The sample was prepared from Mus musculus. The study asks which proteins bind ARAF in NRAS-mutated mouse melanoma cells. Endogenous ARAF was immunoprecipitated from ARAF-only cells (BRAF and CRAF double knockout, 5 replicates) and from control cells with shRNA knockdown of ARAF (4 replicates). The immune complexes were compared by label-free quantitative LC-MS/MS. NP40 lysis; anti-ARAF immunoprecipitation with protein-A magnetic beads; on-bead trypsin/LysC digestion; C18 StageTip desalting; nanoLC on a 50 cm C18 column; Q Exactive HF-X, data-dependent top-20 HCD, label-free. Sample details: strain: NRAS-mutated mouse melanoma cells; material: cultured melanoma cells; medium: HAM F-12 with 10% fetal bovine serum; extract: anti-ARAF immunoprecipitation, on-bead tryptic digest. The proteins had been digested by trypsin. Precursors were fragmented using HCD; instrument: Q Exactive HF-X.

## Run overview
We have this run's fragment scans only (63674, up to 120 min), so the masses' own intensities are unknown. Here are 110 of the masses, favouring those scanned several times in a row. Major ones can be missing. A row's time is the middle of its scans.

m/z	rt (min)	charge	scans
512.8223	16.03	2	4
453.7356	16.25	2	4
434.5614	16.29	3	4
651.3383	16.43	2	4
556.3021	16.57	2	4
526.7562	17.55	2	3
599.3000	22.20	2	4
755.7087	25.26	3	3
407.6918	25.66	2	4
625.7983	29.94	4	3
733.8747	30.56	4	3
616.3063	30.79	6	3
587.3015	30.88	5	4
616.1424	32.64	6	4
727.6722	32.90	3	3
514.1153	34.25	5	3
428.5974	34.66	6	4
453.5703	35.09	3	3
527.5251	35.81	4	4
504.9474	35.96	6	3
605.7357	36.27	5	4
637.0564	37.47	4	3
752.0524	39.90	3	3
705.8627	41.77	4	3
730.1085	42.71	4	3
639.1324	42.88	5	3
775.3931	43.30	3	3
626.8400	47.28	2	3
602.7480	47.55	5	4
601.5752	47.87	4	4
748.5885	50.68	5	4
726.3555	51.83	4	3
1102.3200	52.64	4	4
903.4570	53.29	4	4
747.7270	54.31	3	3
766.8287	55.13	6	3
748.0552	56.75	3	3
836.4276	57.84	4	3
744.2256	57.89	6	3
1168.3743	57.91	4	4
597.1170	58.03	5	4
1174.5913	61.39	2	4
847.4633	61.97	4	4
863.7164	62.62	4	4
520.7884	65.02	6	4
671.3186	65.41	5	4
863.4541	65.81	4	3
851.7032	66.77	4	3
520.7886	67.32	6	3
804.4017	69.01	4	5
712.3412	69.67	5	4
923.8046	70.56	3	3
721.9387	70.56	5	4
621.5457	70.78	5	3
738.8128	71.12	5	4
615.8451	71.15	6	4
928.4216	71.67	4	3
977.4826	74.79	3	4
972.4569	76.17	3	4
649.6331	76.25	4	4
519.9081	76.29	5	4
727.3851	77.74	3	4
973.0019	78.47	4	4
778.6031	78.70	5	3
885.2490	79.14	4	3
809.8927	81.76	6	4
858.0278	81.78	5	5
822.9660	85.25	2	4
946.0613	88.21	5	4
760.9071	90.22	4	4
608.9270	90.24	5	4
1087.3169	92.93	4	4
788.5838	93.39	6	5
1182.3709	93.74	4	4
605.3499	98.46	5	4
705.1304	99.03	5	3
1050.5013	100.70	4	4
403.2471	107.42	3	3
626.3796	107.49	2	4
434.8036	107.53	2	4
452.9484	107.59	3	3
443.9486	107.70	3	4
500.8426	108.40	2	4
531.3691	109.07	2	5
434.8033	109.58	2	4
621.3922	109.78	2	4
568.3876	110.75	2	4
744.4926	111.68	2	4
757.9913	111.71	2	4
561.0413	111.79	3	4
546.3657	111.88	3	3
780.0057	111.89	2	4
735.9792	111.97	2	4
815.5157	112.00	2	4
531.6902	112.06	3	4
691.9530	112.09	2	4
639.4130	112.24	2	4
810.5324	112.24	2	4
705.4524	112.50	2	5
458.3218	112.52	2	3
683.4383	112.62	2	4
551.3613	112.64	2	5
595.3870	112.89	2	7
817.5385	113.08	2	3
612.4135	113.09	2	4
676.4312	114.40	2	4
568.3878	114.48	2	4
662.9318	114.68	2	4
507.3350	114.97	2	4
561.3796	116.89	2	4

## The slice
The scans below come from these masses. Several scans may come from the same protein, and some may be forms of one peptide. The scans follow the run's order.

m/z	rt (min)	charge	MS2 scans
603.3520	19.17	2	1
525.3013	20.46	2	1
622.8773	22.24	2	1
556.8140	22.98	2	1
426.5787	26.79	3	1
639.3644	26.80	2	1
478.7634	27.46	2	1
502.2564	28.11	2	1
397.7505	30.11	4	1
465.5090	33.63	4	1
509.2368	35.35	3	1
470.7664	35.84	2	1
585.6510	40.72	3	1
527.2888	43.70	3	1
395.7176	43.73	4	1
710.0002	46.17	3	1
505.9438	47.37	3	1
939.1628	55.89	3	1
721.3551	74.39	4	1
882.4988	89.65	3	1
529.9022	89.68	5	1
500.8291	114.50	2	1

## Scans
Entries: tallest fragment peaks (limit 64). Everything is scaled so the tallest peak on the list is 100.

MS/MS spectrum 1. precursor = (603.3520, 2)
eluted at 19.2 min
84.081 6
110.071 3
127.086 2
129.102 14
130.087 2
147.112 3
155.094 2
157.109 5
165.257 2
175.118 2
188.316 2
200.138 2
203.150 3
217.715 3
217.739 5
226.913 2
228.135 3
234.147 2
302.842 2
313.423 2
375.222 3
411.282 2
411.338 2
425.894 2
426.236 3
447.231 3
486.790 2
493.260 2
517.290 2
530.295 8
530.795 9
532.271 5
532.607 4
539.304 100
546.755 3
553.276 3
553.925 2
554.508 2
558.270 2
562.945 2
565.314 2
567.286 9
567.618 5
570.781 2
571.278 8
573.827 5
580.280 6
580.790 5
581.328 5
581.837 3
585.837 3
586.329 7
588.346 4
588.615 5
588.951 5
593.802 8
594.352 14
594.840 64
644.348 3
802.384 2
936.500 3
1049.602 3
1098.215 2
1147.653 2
Potential peptides: {"RLSSLRASTSK": "98%"}
Source protein: Small ribosomal subunit protein eS6 (Rps6, P62754)
Ion assignments:
* 147.112 = y1
* 234.147 = y2
* 493.260 = y5
* 936.500 = y9
* 1049.602 = y10
* 486.790 = b9(2+)
* 530.295 = b10(2+)
* 129.102 = y1-H2O
* 130.087 = y1-NH3
* 594.352 = prec-H2O(2+)
* 594.840 = prec-NH3(2+)
* 84.081 = K-NH3 immonium
* 530.795 = b10(2+) iso1

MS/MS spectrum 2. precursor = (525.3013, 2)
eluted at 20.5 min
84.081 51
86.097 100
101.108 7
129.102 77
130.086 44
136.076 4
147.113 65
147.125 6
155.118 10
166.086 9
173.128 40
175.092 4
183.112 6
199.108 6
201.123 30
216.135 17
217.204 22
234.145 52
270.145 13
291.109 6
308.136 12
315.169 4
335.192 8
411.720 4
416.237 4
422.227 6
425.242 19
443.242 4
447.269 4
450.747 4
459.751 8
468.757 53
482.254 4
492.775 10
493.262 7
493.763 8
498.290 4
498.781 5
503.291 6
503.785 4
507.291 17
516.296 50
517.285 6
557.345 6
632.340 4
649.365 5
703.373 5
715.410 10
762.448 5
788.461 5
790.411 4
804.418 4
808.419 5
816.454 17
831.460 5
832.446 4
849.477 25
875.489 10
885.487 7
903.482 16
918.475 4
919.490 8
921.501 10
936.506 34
Against scan 1, this peptide measures about 156.10 Da lighter. Shared peaks include scan 1's y1, y2, y5 and y9.
Potential peptides: {"LSSLRASTSK": "99%"}
Source protein: Small ribosomal subunit protein eS6 (Rps6, P62754)
Ion assignments:
* 147.113 = y1
* 234.145 = y2
* 335.192 = y3
* 422.227 = y4
* 493.262 = y5
* 649.365 = y6
* 762.448 = y7
* 849.477 = y8
* 425.242 = y8(2+)
* 936.506 = y9
* 468.757 = y9(2+)
* 201.123 = b2
* 557.345 = b5
* 715.410 = b7
* 816.454 = b8
* 903.482 = b9
* 129.102 = y1-H2O
* 130.086 = y1-NH3
* 216.135 = y2-H2O
* 632.340 = y6-NH3
* 831.460 = y8-H2O
* 832.446 = y8-NH3
* 416.237 = y8-H2O(2+)
* 919.490 = y9-NH3
* 459.751 = y9-H2O(2+)
* 183.112 = b2-H2O
* 270.145 = b3-H2O
* 885.487 = b9-H2O
* 443.242 = b9-H2O(2+)
* 173.128 = a2
* 788.461 = a8
* 875.489 = a9
* 516.296 = prec-H2O(2+)
* 84.081 = K-NH3 immonium
* 86.097 = L/I immonium
* 101.108 = K immonium

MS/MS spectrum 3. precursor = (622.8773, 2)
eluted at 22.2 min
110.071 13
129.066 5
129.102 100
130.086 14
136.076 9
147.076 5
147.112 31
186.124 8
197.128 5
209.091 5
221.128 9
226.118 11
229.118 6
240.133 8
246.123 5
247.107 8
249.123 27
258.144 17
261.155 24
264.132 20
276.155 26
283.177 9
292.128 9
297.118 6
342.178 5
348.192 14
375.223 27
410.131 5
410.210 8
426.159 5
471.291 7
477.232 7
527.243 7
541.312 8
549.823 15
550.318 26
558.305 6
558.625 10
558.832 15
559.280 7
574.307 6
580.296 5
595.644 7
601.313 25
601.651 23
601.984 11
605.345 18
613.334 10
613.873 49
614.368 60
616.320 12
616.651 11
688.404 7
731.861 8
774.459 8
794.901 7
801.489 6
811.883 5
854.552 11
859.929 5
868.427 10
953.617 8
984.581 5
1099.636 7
Potential peptides: {"QYVVRKPLNK": "99%"}
Source protein: Small ribosomal subunit protein eS6 (Rps6, P62754)
Ion assignments:
* 147.112 = y1
* 261.155 = y2
* 471.291 = y4
* 854.552 = y7
* 953.617 = y8
* 292.128 = b2
* 774.459 = b6
* 549.823 = b9(2+)
* 129.102 = y1-H2O
* 130.086 = y1-NH3
* 541.312 = b9-NH3(2+)
* 264.132 = a2
* 613.873 = prec-H2O(2+)
* 614.368 = prec-NH3(2+)
* 136.076 = Y immonium

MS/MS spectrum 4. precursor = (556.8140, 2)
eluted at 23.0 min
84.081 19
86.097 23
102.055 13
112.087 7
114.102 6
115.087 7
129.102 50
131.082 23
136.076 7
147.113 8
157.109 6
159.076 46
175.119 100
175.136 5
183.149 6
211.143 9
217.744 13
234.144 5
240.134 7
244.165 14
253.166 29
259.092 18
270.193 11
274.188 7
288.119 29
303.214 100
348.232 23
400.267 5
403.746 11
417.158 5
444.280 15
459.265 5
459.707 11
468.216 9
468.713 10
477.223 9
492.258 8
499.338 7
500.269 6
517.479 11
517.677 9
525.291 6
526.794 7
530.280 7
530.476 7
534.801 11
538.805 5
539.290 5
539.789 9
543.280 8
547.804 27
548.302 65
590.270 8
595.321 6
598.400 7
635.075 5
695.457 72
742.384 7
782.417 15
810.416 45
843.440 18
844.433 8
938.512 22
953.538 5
Potential peptides: {"LRTFYEKR": "99%"}
Source protein: Small ribosomal subunit protein eS6 (Rps6, P62754)
Ion assignments:
* 175.119 = y1
* 303.214 = y2
* 595.321 = y4
* 742.384 = y5
* 843.440 = y6
* 500.269 = y7(2+)
* 270.193 = b2
* 810.416 = b6
* 938.512 = b7
* 157.109 = y1-H2O
* 253.166 = b2-NH3
* 782.417 = a6
* 547.804 = prec-H2O(2+)
* 548.302 = prec-NH3(2+)
* 84.081 = K-NH3 immonium
* 86.097 = L/I immonium
* 102.055 = E immonium
* 112.087 = R-NH3 immonium
* 136.076 = Y immonium

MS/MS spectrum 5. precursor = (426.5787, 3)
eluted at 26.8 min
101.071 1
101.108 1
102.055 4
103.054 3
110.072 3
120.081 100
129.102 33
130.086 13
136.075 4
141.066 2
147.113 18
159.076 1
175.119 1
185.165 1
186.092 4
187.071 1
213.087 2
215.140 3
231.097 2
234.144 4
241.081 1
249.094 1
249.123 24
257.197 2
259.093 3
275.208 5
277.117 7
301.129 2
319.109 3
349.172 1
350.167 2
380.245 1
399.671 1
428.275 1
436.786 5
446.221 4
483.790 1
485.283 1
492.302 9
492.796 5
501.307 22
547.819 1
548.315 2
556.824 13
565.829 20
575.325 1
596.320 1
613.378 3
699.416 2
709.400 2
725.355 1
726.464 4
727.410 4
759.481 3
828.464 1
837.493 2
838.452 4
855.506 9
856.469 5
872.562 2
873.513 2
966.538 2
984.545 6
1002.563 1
Potential peptides: {"FEELNRTLKK": "99%"}
Source protein: Eukaryotic translation initiation factor 3 subunit L (Eif3l, Q8QZY1)
Ion assignments:
* 147.113 = y1
* 275.208 = y2
* 759.481 = y6
* 380.245 = y6(2+)
* 872.562 = y7
* 436.786 = y7(2+)
* 501.307 = y8(2+)
* 565.829 = y9(2+)
* 277.117 = b2
* 129.102 = y1-H2O
* 130.086 = y1-NH3
* 257.197 = y2-H2O
* 428.275 = y7-NH3(2+)
* 492.302 = y8-H2O(2+)
* 492.796 = y8-NH3(2+)
* 556.824 = y9-H2O(2+)
* 249.123 = a2
* 215.140 = internal TL
* 231.097 = internal EE-CO
* 241.081 = internal EE-H2O
* 259.093 = internal EE
* 485.283 = internal LNRT
* 101.108 = K immonium
* 102.055 = E immonium
* 120.081 = F immonium

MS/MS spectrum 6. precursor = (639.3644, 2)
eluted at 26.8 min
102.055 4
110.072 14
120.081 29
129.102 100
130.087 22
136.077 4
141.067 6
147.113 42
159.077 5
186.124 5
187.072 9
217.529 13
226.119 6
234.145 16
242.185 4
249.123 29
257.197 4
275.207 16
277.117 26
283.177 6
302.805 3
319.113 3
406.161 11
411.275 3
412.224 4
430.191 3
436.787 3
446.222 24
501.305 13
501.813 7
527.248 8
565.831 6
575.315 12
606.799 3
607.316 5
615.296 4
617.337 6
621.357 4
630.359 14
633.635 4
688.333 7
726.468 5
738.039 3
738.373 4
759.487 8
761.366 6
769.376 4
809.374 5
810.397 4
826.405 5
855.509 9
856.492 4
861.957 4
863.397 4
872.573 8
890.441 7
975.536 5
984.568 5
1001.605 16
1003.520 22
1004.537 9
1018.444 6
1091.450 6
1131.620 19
The same neutral mass as scan 5, at another charge and at about the same time. Recurring here: that scan's b2, y1, y2, y6, y7, y7(2+), y8(2+) and y9(2+).
Potential peptides: {"FEELNRTLKK": "99%"}
Source protein: Eukaryotic translation initiation factor 3 subunit L (Eif3l, Q8QZY1)
Ion assignments:
* 147.113 = y1
* 275.207 = y2
* 759.487 = y6
* 872.573 = y7
* 436.787 = y7(2+)
* 1001.605 = y8
* 501.305 = y8(2+)
* 565.831 = y9(2+)
* 277.117 = b2
* 406.161 = b3
* 890.441 = b7
* 1003.520 = b8
* 1131.620 = b9
* 129.102 = y1-H2O
* 130.087 = y1-NH3
* 257.197 = y2-H2O
* 984.568 = y8-NH3
* 249.123 = a2
* 630.359 = prec-H2O(2+)
* 242.185 = internal LK
* 102.055 = E immonium
* 120.081 = F immonium

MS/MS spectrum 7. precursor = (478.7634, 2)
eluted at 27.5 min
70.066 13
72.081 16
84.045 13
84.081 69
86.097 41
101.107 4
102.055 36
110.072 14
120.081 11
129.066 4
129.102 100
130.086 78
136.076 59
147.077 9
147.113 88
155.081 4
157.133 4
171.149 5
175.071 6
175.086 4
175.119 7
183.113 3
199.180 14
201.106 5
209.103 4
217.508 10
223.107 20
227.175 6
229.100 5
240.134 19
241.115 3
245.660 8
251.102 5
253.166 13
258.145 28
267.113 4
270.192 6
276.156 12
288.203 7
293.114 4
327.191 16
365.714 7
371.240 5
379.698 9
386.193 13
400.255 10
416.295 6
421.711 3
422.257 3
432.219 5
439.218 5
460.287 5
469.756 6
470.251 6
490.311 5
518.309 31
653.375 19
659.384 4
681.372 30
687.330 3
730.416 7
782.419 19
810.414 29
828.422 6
Compared with scan 4, this peptide measures about 156.10 Da lighter. The peaks in common include that scan's b2 and b6. Shifted by that mass: scan 4's y2 to 147.113 (y1 here), y4 to 439.218 (y3 here), y6 to 687.330 (y5 here).
Potential peptides: {"LRTFYEK": "98%"}
Source protein: Small ribosomal subunit protein eS6 (Rps6, P62754)
Ion assignments:
* 147.113 = y1
* 276.156 = y2
* 439.218 = y3
* 687.330 = y5
* 270.192 = b2
* 371.240 = b3
* 518.309 = b4
* 681.372 = b5
* 810.414 = b6
* 129.102 = y1-H2O
* 130.086 = y1-NH3
* 258.145 = y2-H2O
* 253.166 = b2-NH3
* 490.311 = a4
* 653.375 = a5
* 782.419 = a6
* 469.756 = prec-H2O(2+)
* 470.251 = prec-NH3(2+)
* 293.114 = internal YE
* 84.045 = E-H2O immonium
* 84.081 = K-NH3 immonium
* 86.097 = L/I immonium
* 101.107 = K immonium
* 102.055 = E immonium
* 120.081 = F immonium
* 136.076 = Y immonium

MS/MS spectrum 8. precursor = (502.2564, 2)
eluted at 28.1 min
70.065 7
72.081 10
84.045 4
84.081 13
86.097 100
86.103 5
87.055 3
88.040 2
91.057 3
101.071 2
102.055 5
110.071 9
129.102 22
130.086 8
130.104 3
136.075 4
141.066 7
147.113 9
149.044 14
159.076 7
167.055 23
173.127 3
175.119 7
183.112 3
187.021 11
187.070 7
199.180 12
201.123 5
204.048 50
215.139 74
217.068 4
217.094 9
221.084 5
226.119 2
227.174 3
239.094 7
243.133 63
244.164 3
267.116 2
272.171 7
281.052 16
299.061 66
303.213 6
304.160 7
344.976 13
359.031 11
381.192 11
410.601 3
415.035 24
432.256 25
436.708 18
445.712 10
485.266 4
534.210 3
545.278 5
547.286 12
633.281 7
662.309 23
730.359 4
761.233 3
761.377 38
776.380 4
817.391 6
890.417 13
Potential peptides: {"IEVDDERK": "99%"}
Source protein: Small ribosomal subunit protein eS6 (Rps6, P62754)
Ion assignments:
* 147.113 = y1
* 303.213 = y2
* 432.256 = y3
* 547.286 = y4
* 662.309 = y5
* 761.377 = y6
* 381.192 = y6(2+)
* 890.417 = y7
* 445.712 = y7(2+)
* 243.133 = b2
* 129.102 = y1-H2O
* 130.086 = y1-NH3
* 436.708 = y7-H2O(2+)
* 215.139 = a2
* 72.081 = V immonium
* 84.045 = E-H2O immonium
* 84.081 = K-NH3 immonium
* 86.097 = L/I immonium
* 88.040 = D immonium
* 102.055 = E immonium
* 130.104 = y1-H2O iso1

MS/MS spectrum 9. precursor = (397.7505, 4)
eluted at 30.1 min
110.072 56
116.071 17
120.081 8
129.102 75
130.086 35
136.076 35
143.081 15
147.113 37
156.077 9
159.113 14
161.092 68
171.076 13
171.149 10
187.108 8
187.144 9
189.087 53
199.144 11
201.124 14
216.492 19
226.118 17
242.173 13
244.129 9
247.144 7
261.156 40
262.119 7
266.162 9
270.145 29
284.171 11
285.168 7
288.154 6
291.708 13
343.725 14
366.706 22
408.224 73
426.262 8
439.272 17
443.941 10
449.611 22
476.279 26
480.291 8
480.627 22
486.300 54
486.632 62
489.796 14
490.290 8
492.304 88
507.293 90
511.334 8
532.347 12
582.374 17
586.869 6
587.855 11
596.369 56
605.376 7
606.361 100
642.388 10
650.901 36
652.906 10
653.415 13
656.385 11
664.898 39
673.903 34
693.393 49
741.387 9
Potential peptides: {"IQRLVTPRVLQHK": "98%"}
Source protein: Small ribosomal subunit protein eS6 (Rps6, P62754)
Ion assignments:
* 147.113 = y1
* 284.171 = y2
* 439.272 = y7(2+)
* 489.796 = y8(2+)
* 492.304 = y12(3+)
* 511.334 = b4
* 652.906 = b11(2+)
* 129.102 = y1-H2O
* 130.086 = y1-NH3
* 266.162 = y2-H2O
* 586.869 = y10-H2O(2+)
* 110.072 = H immonium
Likely co-fragmented peptide: TSVVFNK (2+, m/z 397.72): b2 189.087, y2 261.156, b3 288.154, y3 408.224, y4 507.293, y5 606.361, y6 693.393

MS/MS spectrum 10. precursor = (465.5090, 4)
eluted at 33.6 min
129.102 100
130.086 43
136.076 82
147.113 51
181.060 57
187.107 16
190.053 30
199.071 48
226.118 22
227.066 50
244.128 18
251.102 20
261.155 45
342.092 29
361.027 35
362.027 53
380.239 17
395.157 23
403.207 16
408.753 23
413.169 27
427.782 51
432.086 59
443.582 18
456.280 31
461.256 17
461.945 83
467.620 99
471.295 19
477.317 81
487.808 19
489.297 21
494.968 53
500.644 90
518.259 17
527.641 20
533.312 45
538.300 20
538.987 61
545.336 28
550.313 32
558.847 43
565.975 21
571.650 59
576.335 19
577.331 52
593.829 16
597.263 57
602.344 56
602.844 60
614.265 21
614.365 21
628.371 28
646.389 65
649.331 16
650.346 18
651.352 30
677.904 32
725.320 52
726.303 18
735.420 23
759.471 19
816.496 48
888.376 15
Compared with scan 3, the neutral mass is about 614.27 Da heavier. The peaks in common include scan 3's y1, y2 and y4.
Potential peptides: {"EDDVRQYVVRKPLNK": "99%"}
Source protein: Small ribosomal subunit protein eS6 (Rps6, P62754)
Ion assignments:
* 147.113 = y1
* 261.155 = y2
* 471.295 = y4
* 427.782 = y7(2+)
* 477.317 = y8(2+)
* 558.847 = y9(2+)
* 467.620 = y11(3+)
* 500.644 = y12(3+)
* 538.987 = y13(3+)
* 577.331 = y14(3+)
* 571.650 = b14(3+)
* 129.102 = y1-H2O
* 130.086 = y1-NH3
* 244.128 = y2-NH3
* 614.365 = y10-NH3(2+)
* 227.066 = b2-H2O
* 342.092 = b3-H2O
* 597.263 = b5-H2O
* 725.320 = b6-H2O
* 726.303 = b6-NH3
* 888.376 = b7-H2O
* 461.256 = prec-NH3(4+)
* 136.076 = Y immonium

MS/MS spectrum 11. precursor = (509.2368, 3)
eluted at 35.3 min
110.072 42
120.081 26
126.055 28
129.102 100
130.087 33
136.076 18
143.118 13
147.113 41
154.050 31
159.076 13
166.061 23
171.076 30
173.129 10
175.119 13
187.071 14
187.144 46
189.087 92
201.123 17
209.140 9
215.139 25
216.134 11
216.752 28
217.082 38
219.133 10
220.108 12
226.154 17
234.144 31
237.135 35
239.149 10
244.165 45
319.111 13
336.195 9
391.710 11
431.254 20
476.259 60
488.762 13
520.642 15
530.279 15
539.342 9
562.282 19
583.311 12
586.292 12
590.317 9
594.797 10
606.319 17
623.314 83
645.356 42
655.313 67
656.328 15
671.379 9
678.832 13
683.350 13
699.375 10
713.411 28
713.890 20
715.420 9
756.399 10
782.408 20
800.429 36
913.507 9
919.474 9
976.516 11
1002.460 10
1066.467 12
Potential peptides: {"SEGEM[Oxidation]DFLRSNPK": "99%"}
Source protein: Eukaryotic translation initiation factor 3 subunit L (Eif3l, Q8QZY1)
Ion assignments:
* 147.113 = y1
* 244.165 = y2
* 431.254 = y7(2+)
* 976.516 = y8
* 488.762 = y8(2+)
* 562.282 = y9(2+)
* 655.313 = y11(2+)
* 217.082 = b2
* 129.102 = y1-H2O
* 130.087 = y1-NH3
* 226.154 = y2-H2O
* 530.279 = y9-CH4SO(2+)
* 623.314 = y11-CH4SO(2+)
* 189.087 = a2
* 120.081 = F immonium

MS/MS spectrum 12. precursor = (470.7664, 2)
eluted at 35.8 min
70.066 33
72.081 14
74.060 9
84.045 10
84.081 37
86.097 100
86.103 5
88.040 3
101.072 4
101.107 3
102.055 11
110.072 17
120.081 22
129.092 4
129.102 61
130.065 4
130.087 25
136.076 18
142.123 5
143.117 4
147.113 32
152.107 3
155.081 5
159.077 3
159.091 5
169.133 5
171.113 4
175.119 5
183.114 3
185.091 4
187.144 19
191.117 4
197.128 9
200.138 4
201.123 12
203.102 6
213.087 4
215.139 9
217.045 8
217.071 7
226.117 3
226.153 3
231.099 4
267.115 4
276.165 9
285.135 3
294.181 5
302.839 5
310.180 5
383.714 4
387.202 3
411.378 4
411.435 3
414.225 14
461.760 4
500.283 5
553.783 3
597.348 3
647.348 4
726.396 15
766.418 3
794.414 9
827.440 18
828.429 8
Potential peptides: {"LTERFFK": "99%"}
Source protein: Eukaryotic translation initiation factor 3 subunit L (Eif3l, Q8QZY1)
Ion assignments:
* 147.113 = y1
* 294.181 = y2
* 597.348 = y4
* 726.396 = y5
* 827.440 = y6
* 414.225 = y6(2+)
* 215.139 = b2
* 500.283 = b4
* 647.348 = b5
* 794.414 = b6
* 129.102 = y1-H2O
* 130.087 = y1-NH3
* 197.128 = b2-H2O
* 187.144 = a2
* 461.760 = prec-H2O(2+)
* 203.102 = internal TE-CO
* 213.087 = internal TE-H2O
* 231.099 = internal TE
* 74.060 = T immonium
* 84.045 = E-H2O immonium
* 84.081 = K-NH3 immonium
* 86.097 = L/I immonium
* 101.107 = K immonium
* 102.055 = E immonium
* 120.081 = F immonium

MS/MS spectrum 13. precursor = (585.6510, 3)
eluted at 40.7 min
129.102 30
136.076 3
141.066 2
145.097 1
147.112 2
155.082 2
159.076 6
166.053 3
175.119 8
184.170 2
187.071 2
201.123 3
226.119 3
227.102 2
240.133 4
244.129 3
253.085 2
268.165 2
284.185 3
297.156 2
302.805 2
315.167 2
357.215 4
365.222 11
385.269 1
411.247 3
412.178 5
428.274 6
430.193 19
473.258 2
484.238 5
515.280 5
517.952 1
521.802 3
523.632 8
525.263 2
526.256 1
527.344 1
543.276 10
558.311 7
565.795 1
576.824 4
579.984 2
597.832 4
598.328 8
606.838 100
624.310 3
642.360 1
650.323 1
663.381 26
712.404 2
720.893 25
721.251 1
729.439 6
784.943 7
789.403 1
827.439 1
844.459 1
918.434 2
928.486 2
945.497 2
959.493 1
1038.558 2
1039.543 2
Potential peptides: {"GEKDIPGLTDTTVPRR": "99%"}
Source protein: Small ribosomal subunit protein eS6 (Rps6, P62754)
Ion assignments:
* 175.119 = y1
* 428.274 = y3
* 527.344 = y4
* 729.439 = y6
* 365.222 = y6(2+)
* 844.459 = y7
* 473.258 = y8(2+)
* 558.311 = y10(2+)
* 606.838 = y11(2+)
* 663.381 = y12(2+)
* 720.893 = y13(2+)
* 784.943 = y14(2+)
* 523.632 = y14(3+)
* 187.071 = b2
* 315.167 = b3
* 430.193 = b4
* 543.276 = b5
* 411.247 = y3-NH3
* 712.404 = y6-NH3
* 827.439 = y7-NH3
* 928.486 = y8-NH3
* 597.832 = y11-H2O(2+)
* 598.328 = y11-NH3(2+)
* 297.156 = b3-H2O
* 412.178 = b4-H2O
* 525.263 = b5-H2O
* 526.256 = b5-NH3
* 159.076 = a2
* 515.280 = a5
* 155.082 = internal PG
* 201.123 = internal TV
* 244.129 = internal KD
* 268.165 = internal IPG
* 357.215 = internal KDI
* 484.238 = internal PGLTD

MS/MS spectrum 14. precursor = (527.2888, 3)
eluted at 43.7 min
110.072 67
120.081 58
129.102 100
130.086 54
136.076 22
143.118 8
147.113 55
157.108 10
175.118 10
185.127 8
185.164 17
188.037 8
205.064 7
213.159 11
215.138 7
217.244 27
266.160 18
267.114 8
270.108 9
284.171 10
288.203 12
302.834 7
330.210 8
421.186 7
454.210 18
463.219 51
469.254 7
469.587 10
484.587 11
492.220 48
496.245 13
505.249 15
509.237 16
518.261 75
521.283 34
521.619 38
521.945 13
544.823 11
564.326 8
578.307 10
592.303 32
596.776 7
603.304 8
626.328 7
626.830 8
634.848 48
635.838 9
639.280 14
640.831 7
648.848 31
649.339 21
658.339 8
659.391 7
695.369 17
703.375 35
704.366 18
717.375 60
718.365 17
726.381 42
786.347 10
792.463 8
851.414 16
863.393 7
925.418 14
Potential peptides: {"RYGDFFIRQIHK": "99%"}
Source protein: Eukaryotic translation initiation factor 3 subunit L (Eif3l, Q8QZY1)
Ion assignments:
* 147.113 = y1
* 284.171 = y2
* 544.823 = y8(2+)
* 492.220 = b4
* 592.303 = b9(2+)
* 648.848 = b10(2+)
* 717.375 = b11(2+)
* 129.102 = y1-H2O
* 130.086 = y1-NH3
* 266.160 = y2-H2O
* 703.375 = y11-H2O(2+)
* 521.283 = prec-H2O(3+)
* 564.326 = internal FFIR
* 110.072 = H immonium
* 120.081 = F immonium
* 136.076 = Y immonium
* 521.619 = prec-H2O(3+) iso1

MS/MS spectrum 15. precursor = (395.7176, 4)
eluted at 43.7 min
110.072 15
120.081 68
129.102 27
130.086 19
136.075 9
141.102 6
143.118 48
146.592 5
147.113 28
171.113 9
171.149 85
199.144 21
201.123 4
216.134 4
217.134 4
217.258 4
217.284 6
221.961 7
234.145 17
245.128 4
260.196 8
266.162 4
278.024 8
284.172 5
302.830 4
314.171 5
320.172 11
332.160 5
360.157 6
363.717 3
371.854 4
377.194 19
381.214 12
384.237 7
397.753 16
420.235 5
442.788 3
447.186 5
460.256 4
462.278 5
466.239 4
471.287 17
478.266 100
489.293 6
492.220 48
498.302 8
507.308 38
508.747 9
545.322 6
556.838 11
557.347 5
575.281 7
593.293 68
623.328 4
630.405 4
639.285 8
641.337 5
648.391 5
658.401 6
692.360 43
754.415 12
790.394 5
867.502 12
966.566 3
Same neutral mass as scan 14, in a different charge state and at about the same time. Shared peaks include scan 14's b4, y1 and y2.
Potential peptides: {"RYGDFFIRQIHK": "99%"}
Source protein: Eukaryotic translation initiation factor 3 subunit L (Eif3l, Q8QZY1)
Ion assignments:
* 147.113 = y1
* 284.172 = y2
* 397.753 = y6(2+)
* 471.287 = y7(2+)
* 320.172 = b2
* 377.194 = b3
* 492.220 = b4
* 639.285 = b5
* 129.102 = y1-H2O
* 130.086 = y1-NH3
* 266.162 = y2-H2O
* 545.322 = internal FIRQ
* 110.072 = H immonium
* 120.081 = F immonium
* 136.075 = Y immonium
Likely co-fragmented peptide: VVDPFSK (2+, m/z 396.22): b2 199.144, y2 234.145, b3 314.171, y3 381.214, y4 478.266, y5 593.293, y6 692.360

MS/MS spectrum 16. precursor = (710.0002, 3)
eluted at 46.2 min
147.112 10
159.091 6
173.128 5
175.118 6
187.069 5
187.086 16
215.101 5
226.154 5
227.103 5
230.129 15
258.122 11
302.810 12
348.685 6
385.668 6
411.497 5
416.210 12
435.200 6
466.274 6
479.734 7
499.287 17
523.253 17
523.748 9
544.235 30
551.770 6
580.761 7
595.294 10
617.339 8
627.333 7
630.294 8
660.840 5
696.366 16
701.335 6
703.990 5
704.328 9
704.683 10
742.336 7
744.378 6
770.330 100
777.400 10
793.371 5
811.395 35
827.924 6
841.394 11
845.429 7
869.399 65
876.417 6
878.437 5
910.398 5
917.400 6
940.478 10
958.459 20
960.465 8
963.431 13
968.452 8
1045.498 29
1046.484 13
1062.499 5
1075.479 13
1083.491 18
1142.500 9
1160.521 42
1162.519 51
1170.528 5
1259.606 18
Potential peptides: {"REEEPEVVDSFDTERYK": "99%"}
Source protein: Large ribosomal subunit protein mL55 (Mrpl55, Q9CZ83)
Ion assignments:
* 147.112 = y1
* 466.274 = y3
* 696.366 = y5
* 348.685 = y5(2+)
* 811.395 = y6
* 958.459 = y7
* 479.734 = y7(2+)
* 1045.498 = y8
* 523.253 = y8(2+)
* 1160.521 = y9
* 580.761 = y9(2+)
* 1259.606 = y10
* 630.294 = y10(2+)
* 544.235 = b4
* 770.330 = b6
* 385.668 = b6(2+)
* 869.399 = b7
* 435.200 = b7(2+)
* 968.452 = b8
* 1083.491 = b9
* 1170.528 = b10
* 793.371 = y6-H2O
* 1142.500 = y9-H2O
* 742.336 = a6
* 940.478 = a8
* 703.990 = prec-H2O(3+)
* 704.328 = prec-NH3(3+)
* 215.101 = internal VD
* 227.103 = internal EP

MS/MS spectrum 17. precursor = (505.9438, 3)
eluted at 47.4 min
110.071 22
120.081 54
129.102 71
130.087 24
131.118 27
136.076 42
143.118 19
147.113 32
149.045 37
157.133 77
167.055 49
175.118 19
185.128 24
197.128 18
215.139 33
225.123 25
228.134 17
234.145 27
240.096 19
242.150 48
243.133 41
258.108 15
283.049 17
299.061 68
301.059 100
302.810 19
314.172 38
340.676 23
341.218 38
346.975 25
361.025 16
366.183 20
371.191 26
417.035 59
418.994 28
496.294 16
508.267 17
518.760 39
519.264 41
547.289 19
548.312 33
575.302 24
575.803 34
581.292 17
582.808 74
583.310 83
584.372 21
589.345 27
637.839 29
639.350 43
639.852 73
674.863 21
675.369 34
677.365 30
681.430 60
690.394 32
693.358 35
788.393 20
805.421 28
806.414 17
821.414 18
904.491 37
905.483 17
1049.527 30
Potential peptides: {"IQLEQVQEWKSK": "99%"}
Source protein: Dynactin subunit 1 (Dctn1, O08788)
Ion assignments:
* 147.113 = y1
* 234.145 = y2
* 677.365 = y5
* 805.421 = y6
* 904.491 = y7
* 581.292 = y9(2+)
* 637.839 = y10(2+)
* 242.150 = b2
* 129.102 = y1-H2O
* 130.087 = y1-NH3
* 788.393 = y6-NH3
* 508.267 = y8-NH3(2+)
* 693.358 = y11-NH3(2+)
* 225.123 = b2-NH3

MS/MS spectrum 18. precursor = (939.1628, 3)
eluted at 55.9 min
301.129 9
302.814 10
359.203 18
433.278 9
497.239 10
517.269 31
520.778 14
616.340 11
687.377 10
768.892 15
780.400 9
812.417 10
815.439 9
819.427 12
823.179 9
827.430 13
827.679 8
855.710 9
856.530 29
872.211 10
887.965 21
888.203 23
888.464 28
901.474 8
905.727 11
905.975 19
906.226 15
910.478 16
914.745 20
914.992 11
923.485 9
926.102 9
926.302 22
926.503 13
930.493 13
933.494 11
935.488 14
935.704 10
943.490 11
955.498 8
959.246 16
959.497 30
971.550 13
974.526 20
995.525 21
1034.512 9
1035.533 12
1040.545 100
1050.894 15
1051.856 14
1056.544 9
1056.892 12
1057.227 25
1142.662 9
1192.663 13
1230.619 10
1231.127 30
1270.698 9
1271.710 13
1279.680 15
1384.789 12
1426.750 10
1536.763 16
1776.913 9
Potential peptides: {"AALQQKENLPVSPDGNLPQQAVSAPSR": "90%"}
Source protein: Apoptosis-stimulating of p53 protein 2 (Tp53bp2, Q8CG79)
Ion assignments:
* 359.203 = y3
* 517.269 = y5
* 616.340 = y6
* 687.377 = y7
* 815.439 = y8
* 943.490 = y9
* 1040.545 = y10
* 520.778 = y10(2+)
* 1536.763 = y15
* 768.892 = y15(2+)
* 812.417 = y16(2+)
* 910.478 = y18(2+)
* 1192.663 = b11
* 1279.680 = b12
* 888.464 = b17(2+)
* 901.474 = y18-H2O(2+)
* 1056.544 = b20-NH3(2+)
* 933.494 = prec-NH3(3+)

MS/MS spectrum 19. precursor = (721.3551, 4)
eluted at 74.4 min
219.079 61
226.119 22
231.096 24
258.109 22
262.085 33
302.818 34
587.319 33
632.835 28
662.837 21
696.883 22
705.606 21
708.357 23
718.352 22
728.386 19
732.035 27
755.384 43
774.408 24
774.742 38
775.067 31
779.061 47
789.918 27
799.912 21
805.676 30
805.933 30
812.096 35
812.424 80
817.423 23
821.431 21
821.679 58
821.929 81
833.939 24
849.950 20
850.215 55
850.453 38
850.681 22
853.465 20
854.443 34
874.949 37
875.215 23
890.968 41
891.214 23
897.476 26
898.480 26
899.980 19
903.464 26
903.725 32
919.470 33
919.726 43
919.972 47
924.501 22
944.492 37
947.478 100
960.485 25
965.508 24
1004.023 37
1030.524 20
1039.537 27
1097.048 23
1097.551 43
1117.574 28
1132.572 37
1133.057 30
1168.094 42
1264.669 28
Potential peptides: {"M[Oxidation]ATEVAADALGEEWKGYVVRISGGNDK": "90%"}
Source protein: Small ribosomal subunit protein eS6 (Rps6, P62754)
Ion assignments:
* 1264.669 = y12
* 632.835 = y12(2+)
* 696.883 = y13(2+)
* 789.918 = y14(2+)
* 854.443 = y15(2+)
* 947.478 = y17(2+)
* 1004.023 = y18(2+)
* 1039.537 = y19(2+)
* 1132.572 = y21(2+)
* 755.384 = y21(3+)
* 1168.094 = y22(2+)
* 779.061 = y22(3+)
* 812.096 = y23(3+)
* 219.079 = b2
* 1097.048 = b20(2+)
* 1030.524 = y19-H2O(2+)
* 258.109 = internal AAD
* 812.424 = y23(3+) iso1
* 1097.551 = b20(2+) iso1

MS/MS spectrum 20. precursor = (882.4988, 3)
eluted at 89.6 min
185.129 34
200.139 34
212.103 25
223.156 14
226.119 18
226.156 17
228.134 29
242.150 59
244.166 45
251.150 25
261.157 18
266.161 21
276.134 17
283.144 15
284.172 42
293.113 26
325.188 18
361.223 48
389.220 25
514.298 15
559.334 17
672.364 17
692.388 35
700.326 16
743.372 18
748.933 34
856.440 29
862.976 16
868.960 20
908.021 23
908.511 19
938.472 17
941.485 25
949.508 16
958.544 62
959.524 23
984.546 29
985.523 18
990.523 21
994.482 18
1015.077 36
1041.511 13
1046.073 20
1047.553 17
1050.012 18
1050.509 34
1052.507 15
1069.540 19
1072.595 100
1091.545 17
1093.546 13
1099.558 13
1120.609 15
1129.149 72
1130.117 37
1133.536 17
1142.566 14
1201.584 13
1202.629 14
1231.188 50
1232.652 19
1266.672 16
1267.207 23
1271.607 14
Potential peptides: {"LAGFLDLTEQEFRIQLLVFKHK": "90%"}
Source protein: Eukaryotic translation initiation factor 3 subunit L (Eif3l, Q8QZY1)
Ion assignments:
* 284.172 = y2
* 559.334 = y4
* 908.021 = y14(2+)
* 958.544 = y15(2+)
* 1015.077 = y16(2+)
* 1072.595 = y17(2+)
* 1129.149 = y18(2+)
* 1231.188 = y20(2+)
* 185.129 = b2
* 242.150 = b3
* 389.220 = b4
* 266.161 = y2-H2O
* 1120.609 = y18-NH3(2+)
* 361.223 = a4
* 276.134 = internal AGF

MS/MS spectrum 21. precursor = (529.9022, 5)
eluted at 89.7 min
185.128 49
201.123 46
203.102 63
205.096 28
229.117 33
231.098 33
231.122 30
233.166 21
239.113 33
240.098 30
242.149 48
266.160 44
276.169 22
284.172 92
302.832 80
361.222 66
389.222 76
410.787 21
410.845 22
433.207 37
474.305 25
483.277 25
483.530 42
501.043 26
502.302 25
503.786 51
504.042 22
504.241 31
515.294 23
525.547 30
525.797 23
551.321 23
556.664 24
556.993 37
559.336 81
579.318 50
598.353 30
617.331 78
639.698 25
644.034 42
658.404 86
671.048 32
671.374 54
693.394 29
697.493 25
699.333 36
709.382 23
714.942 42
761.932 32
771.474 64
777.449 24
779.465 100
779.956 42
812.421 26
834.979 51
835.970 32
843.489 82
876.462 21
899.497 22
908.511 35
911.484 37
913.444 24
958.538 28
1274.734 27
Same neutral mass as scan 20, at another charge and at about the same time. The peaks in common include that scan's b2, b3, b4, y2, y4 and y15(2+).
Potential peptides: {"LAGFLDLTEQEFRIQLLVFKHK": "99%"}
Source protein: Eukaryotic translation initiation factor 3 subunit L (Eif3l, Q8QZY1)
Ion assignments:
* 284.172 = y2
* 559.336 = y4
* 658.404 = y5
* 771.474 = y6
* 714.942 = y11(2+)
* 779.465 = y12(2+)
* 843.489 = y13(2+)
* 958.538 = y15(2+)
* 185.128 = b2
* 242.149 = b3
* 389.222 = b4
* 502.302 = b5
* 617.331 = b6
* 266.160 = y2-H2O
* 834.979 = y13-NH3(2+)
* 899.497 = y14-NH3(2+)
* 361.222 = a4
* 474.305 = a5
* 433.207 = internal GFLD

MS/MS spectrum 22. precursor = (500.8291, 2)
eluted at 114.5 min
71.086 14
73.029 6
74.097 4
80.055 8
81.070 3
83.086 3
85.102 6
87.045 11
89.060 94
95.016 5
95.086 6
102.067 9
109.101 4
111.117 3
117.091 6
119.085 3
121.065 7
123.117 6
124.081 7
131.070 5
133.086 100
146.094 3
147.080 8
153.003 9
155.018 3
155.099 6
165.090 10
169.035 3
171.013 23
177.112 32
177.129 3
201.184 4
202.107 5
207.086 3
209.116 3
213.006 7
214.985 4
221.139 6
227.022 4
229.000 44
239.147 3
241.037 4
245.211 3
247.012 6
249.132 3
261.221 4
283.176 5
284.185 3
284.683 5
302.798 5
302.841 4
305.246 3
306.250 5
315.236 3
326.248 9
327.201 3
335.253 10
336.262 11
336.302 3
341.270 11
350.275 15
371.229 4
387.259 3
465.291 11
Potential peptides: unknown

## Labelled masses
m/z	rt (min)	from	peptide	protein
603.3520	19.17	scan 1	RLSSLRASTSK	Rps6
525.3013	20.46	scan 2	LSSLRASTSK	Rps6
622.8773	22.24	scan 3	QYVVRKPLNK	Rps6
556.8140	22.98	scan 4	LRTFYEKR	Rps6
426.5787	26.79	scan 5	FEELNRTLKK	Eif3l
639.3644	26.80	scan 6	FEELNRTLKK	Eif3l
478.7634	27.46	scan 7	LRTFYEK	Rps6
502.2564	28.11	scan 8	IEVDDERK	Rps6
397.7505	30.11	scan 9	IQRLVTPRVLQHK	Rps6
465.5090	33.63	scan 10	EDDVRQYVVRKPLNK	Rps6
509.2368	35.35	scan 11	SEGEM[Oxidation]DFLRSNPK	Eif3l
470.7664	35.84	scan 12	LTERFFK	Eif3l
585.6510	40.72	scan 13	GEKDIPGLTDTTVPRR	Rps6
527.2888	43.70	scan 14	RYGDFFIRQIHK	Eif3l
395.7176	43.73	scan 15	RYGDFFIRQIHK	Eif3l
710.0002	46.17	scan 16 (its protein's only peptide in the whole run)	REEEPEVVDSFDTERYK	Mrpl55 (rests on one peptide)
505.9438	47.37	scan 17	IQLEQVQEWKSK	Dctn1
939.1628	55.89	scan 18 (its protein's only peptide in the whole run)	AALQQKENLPVSPDGNLPQQAVSAPSR	Tp53bp2 (rests on one peptide)
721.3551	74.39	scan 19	M[Oxidation]ATEVAADALGEEWKGYVVRISGGNDK	Rps6
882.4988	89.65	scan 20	LAGFLDLTEQEFRIQLLVFKHK	Eif3l
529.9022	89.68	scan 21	LAGFLDLTEQEFRIQLLVFKHK	Eif3l
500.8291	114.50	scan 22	not assigned	-

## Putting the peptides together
- Scans 1, 2, 3, 4, 7, 8, 9, 10, 13 and 19: 10 peptides of Small ribosomal subunit protein eS6 (Rps6, P62754). These scans cover residues 16-58, 117-132, 150-164, 176-188 and 233-243 of its 249 residues.
- Scans 5, 6, 11, 12, 14, 15, 20 and 21: 5 peptides of Eukaryotic translation initiation factor 3 subunit L (Eif3l, Q8QZY1). These scans cover residues 102-108, 208-220, 475-496 and 538-559 of its 564 residues.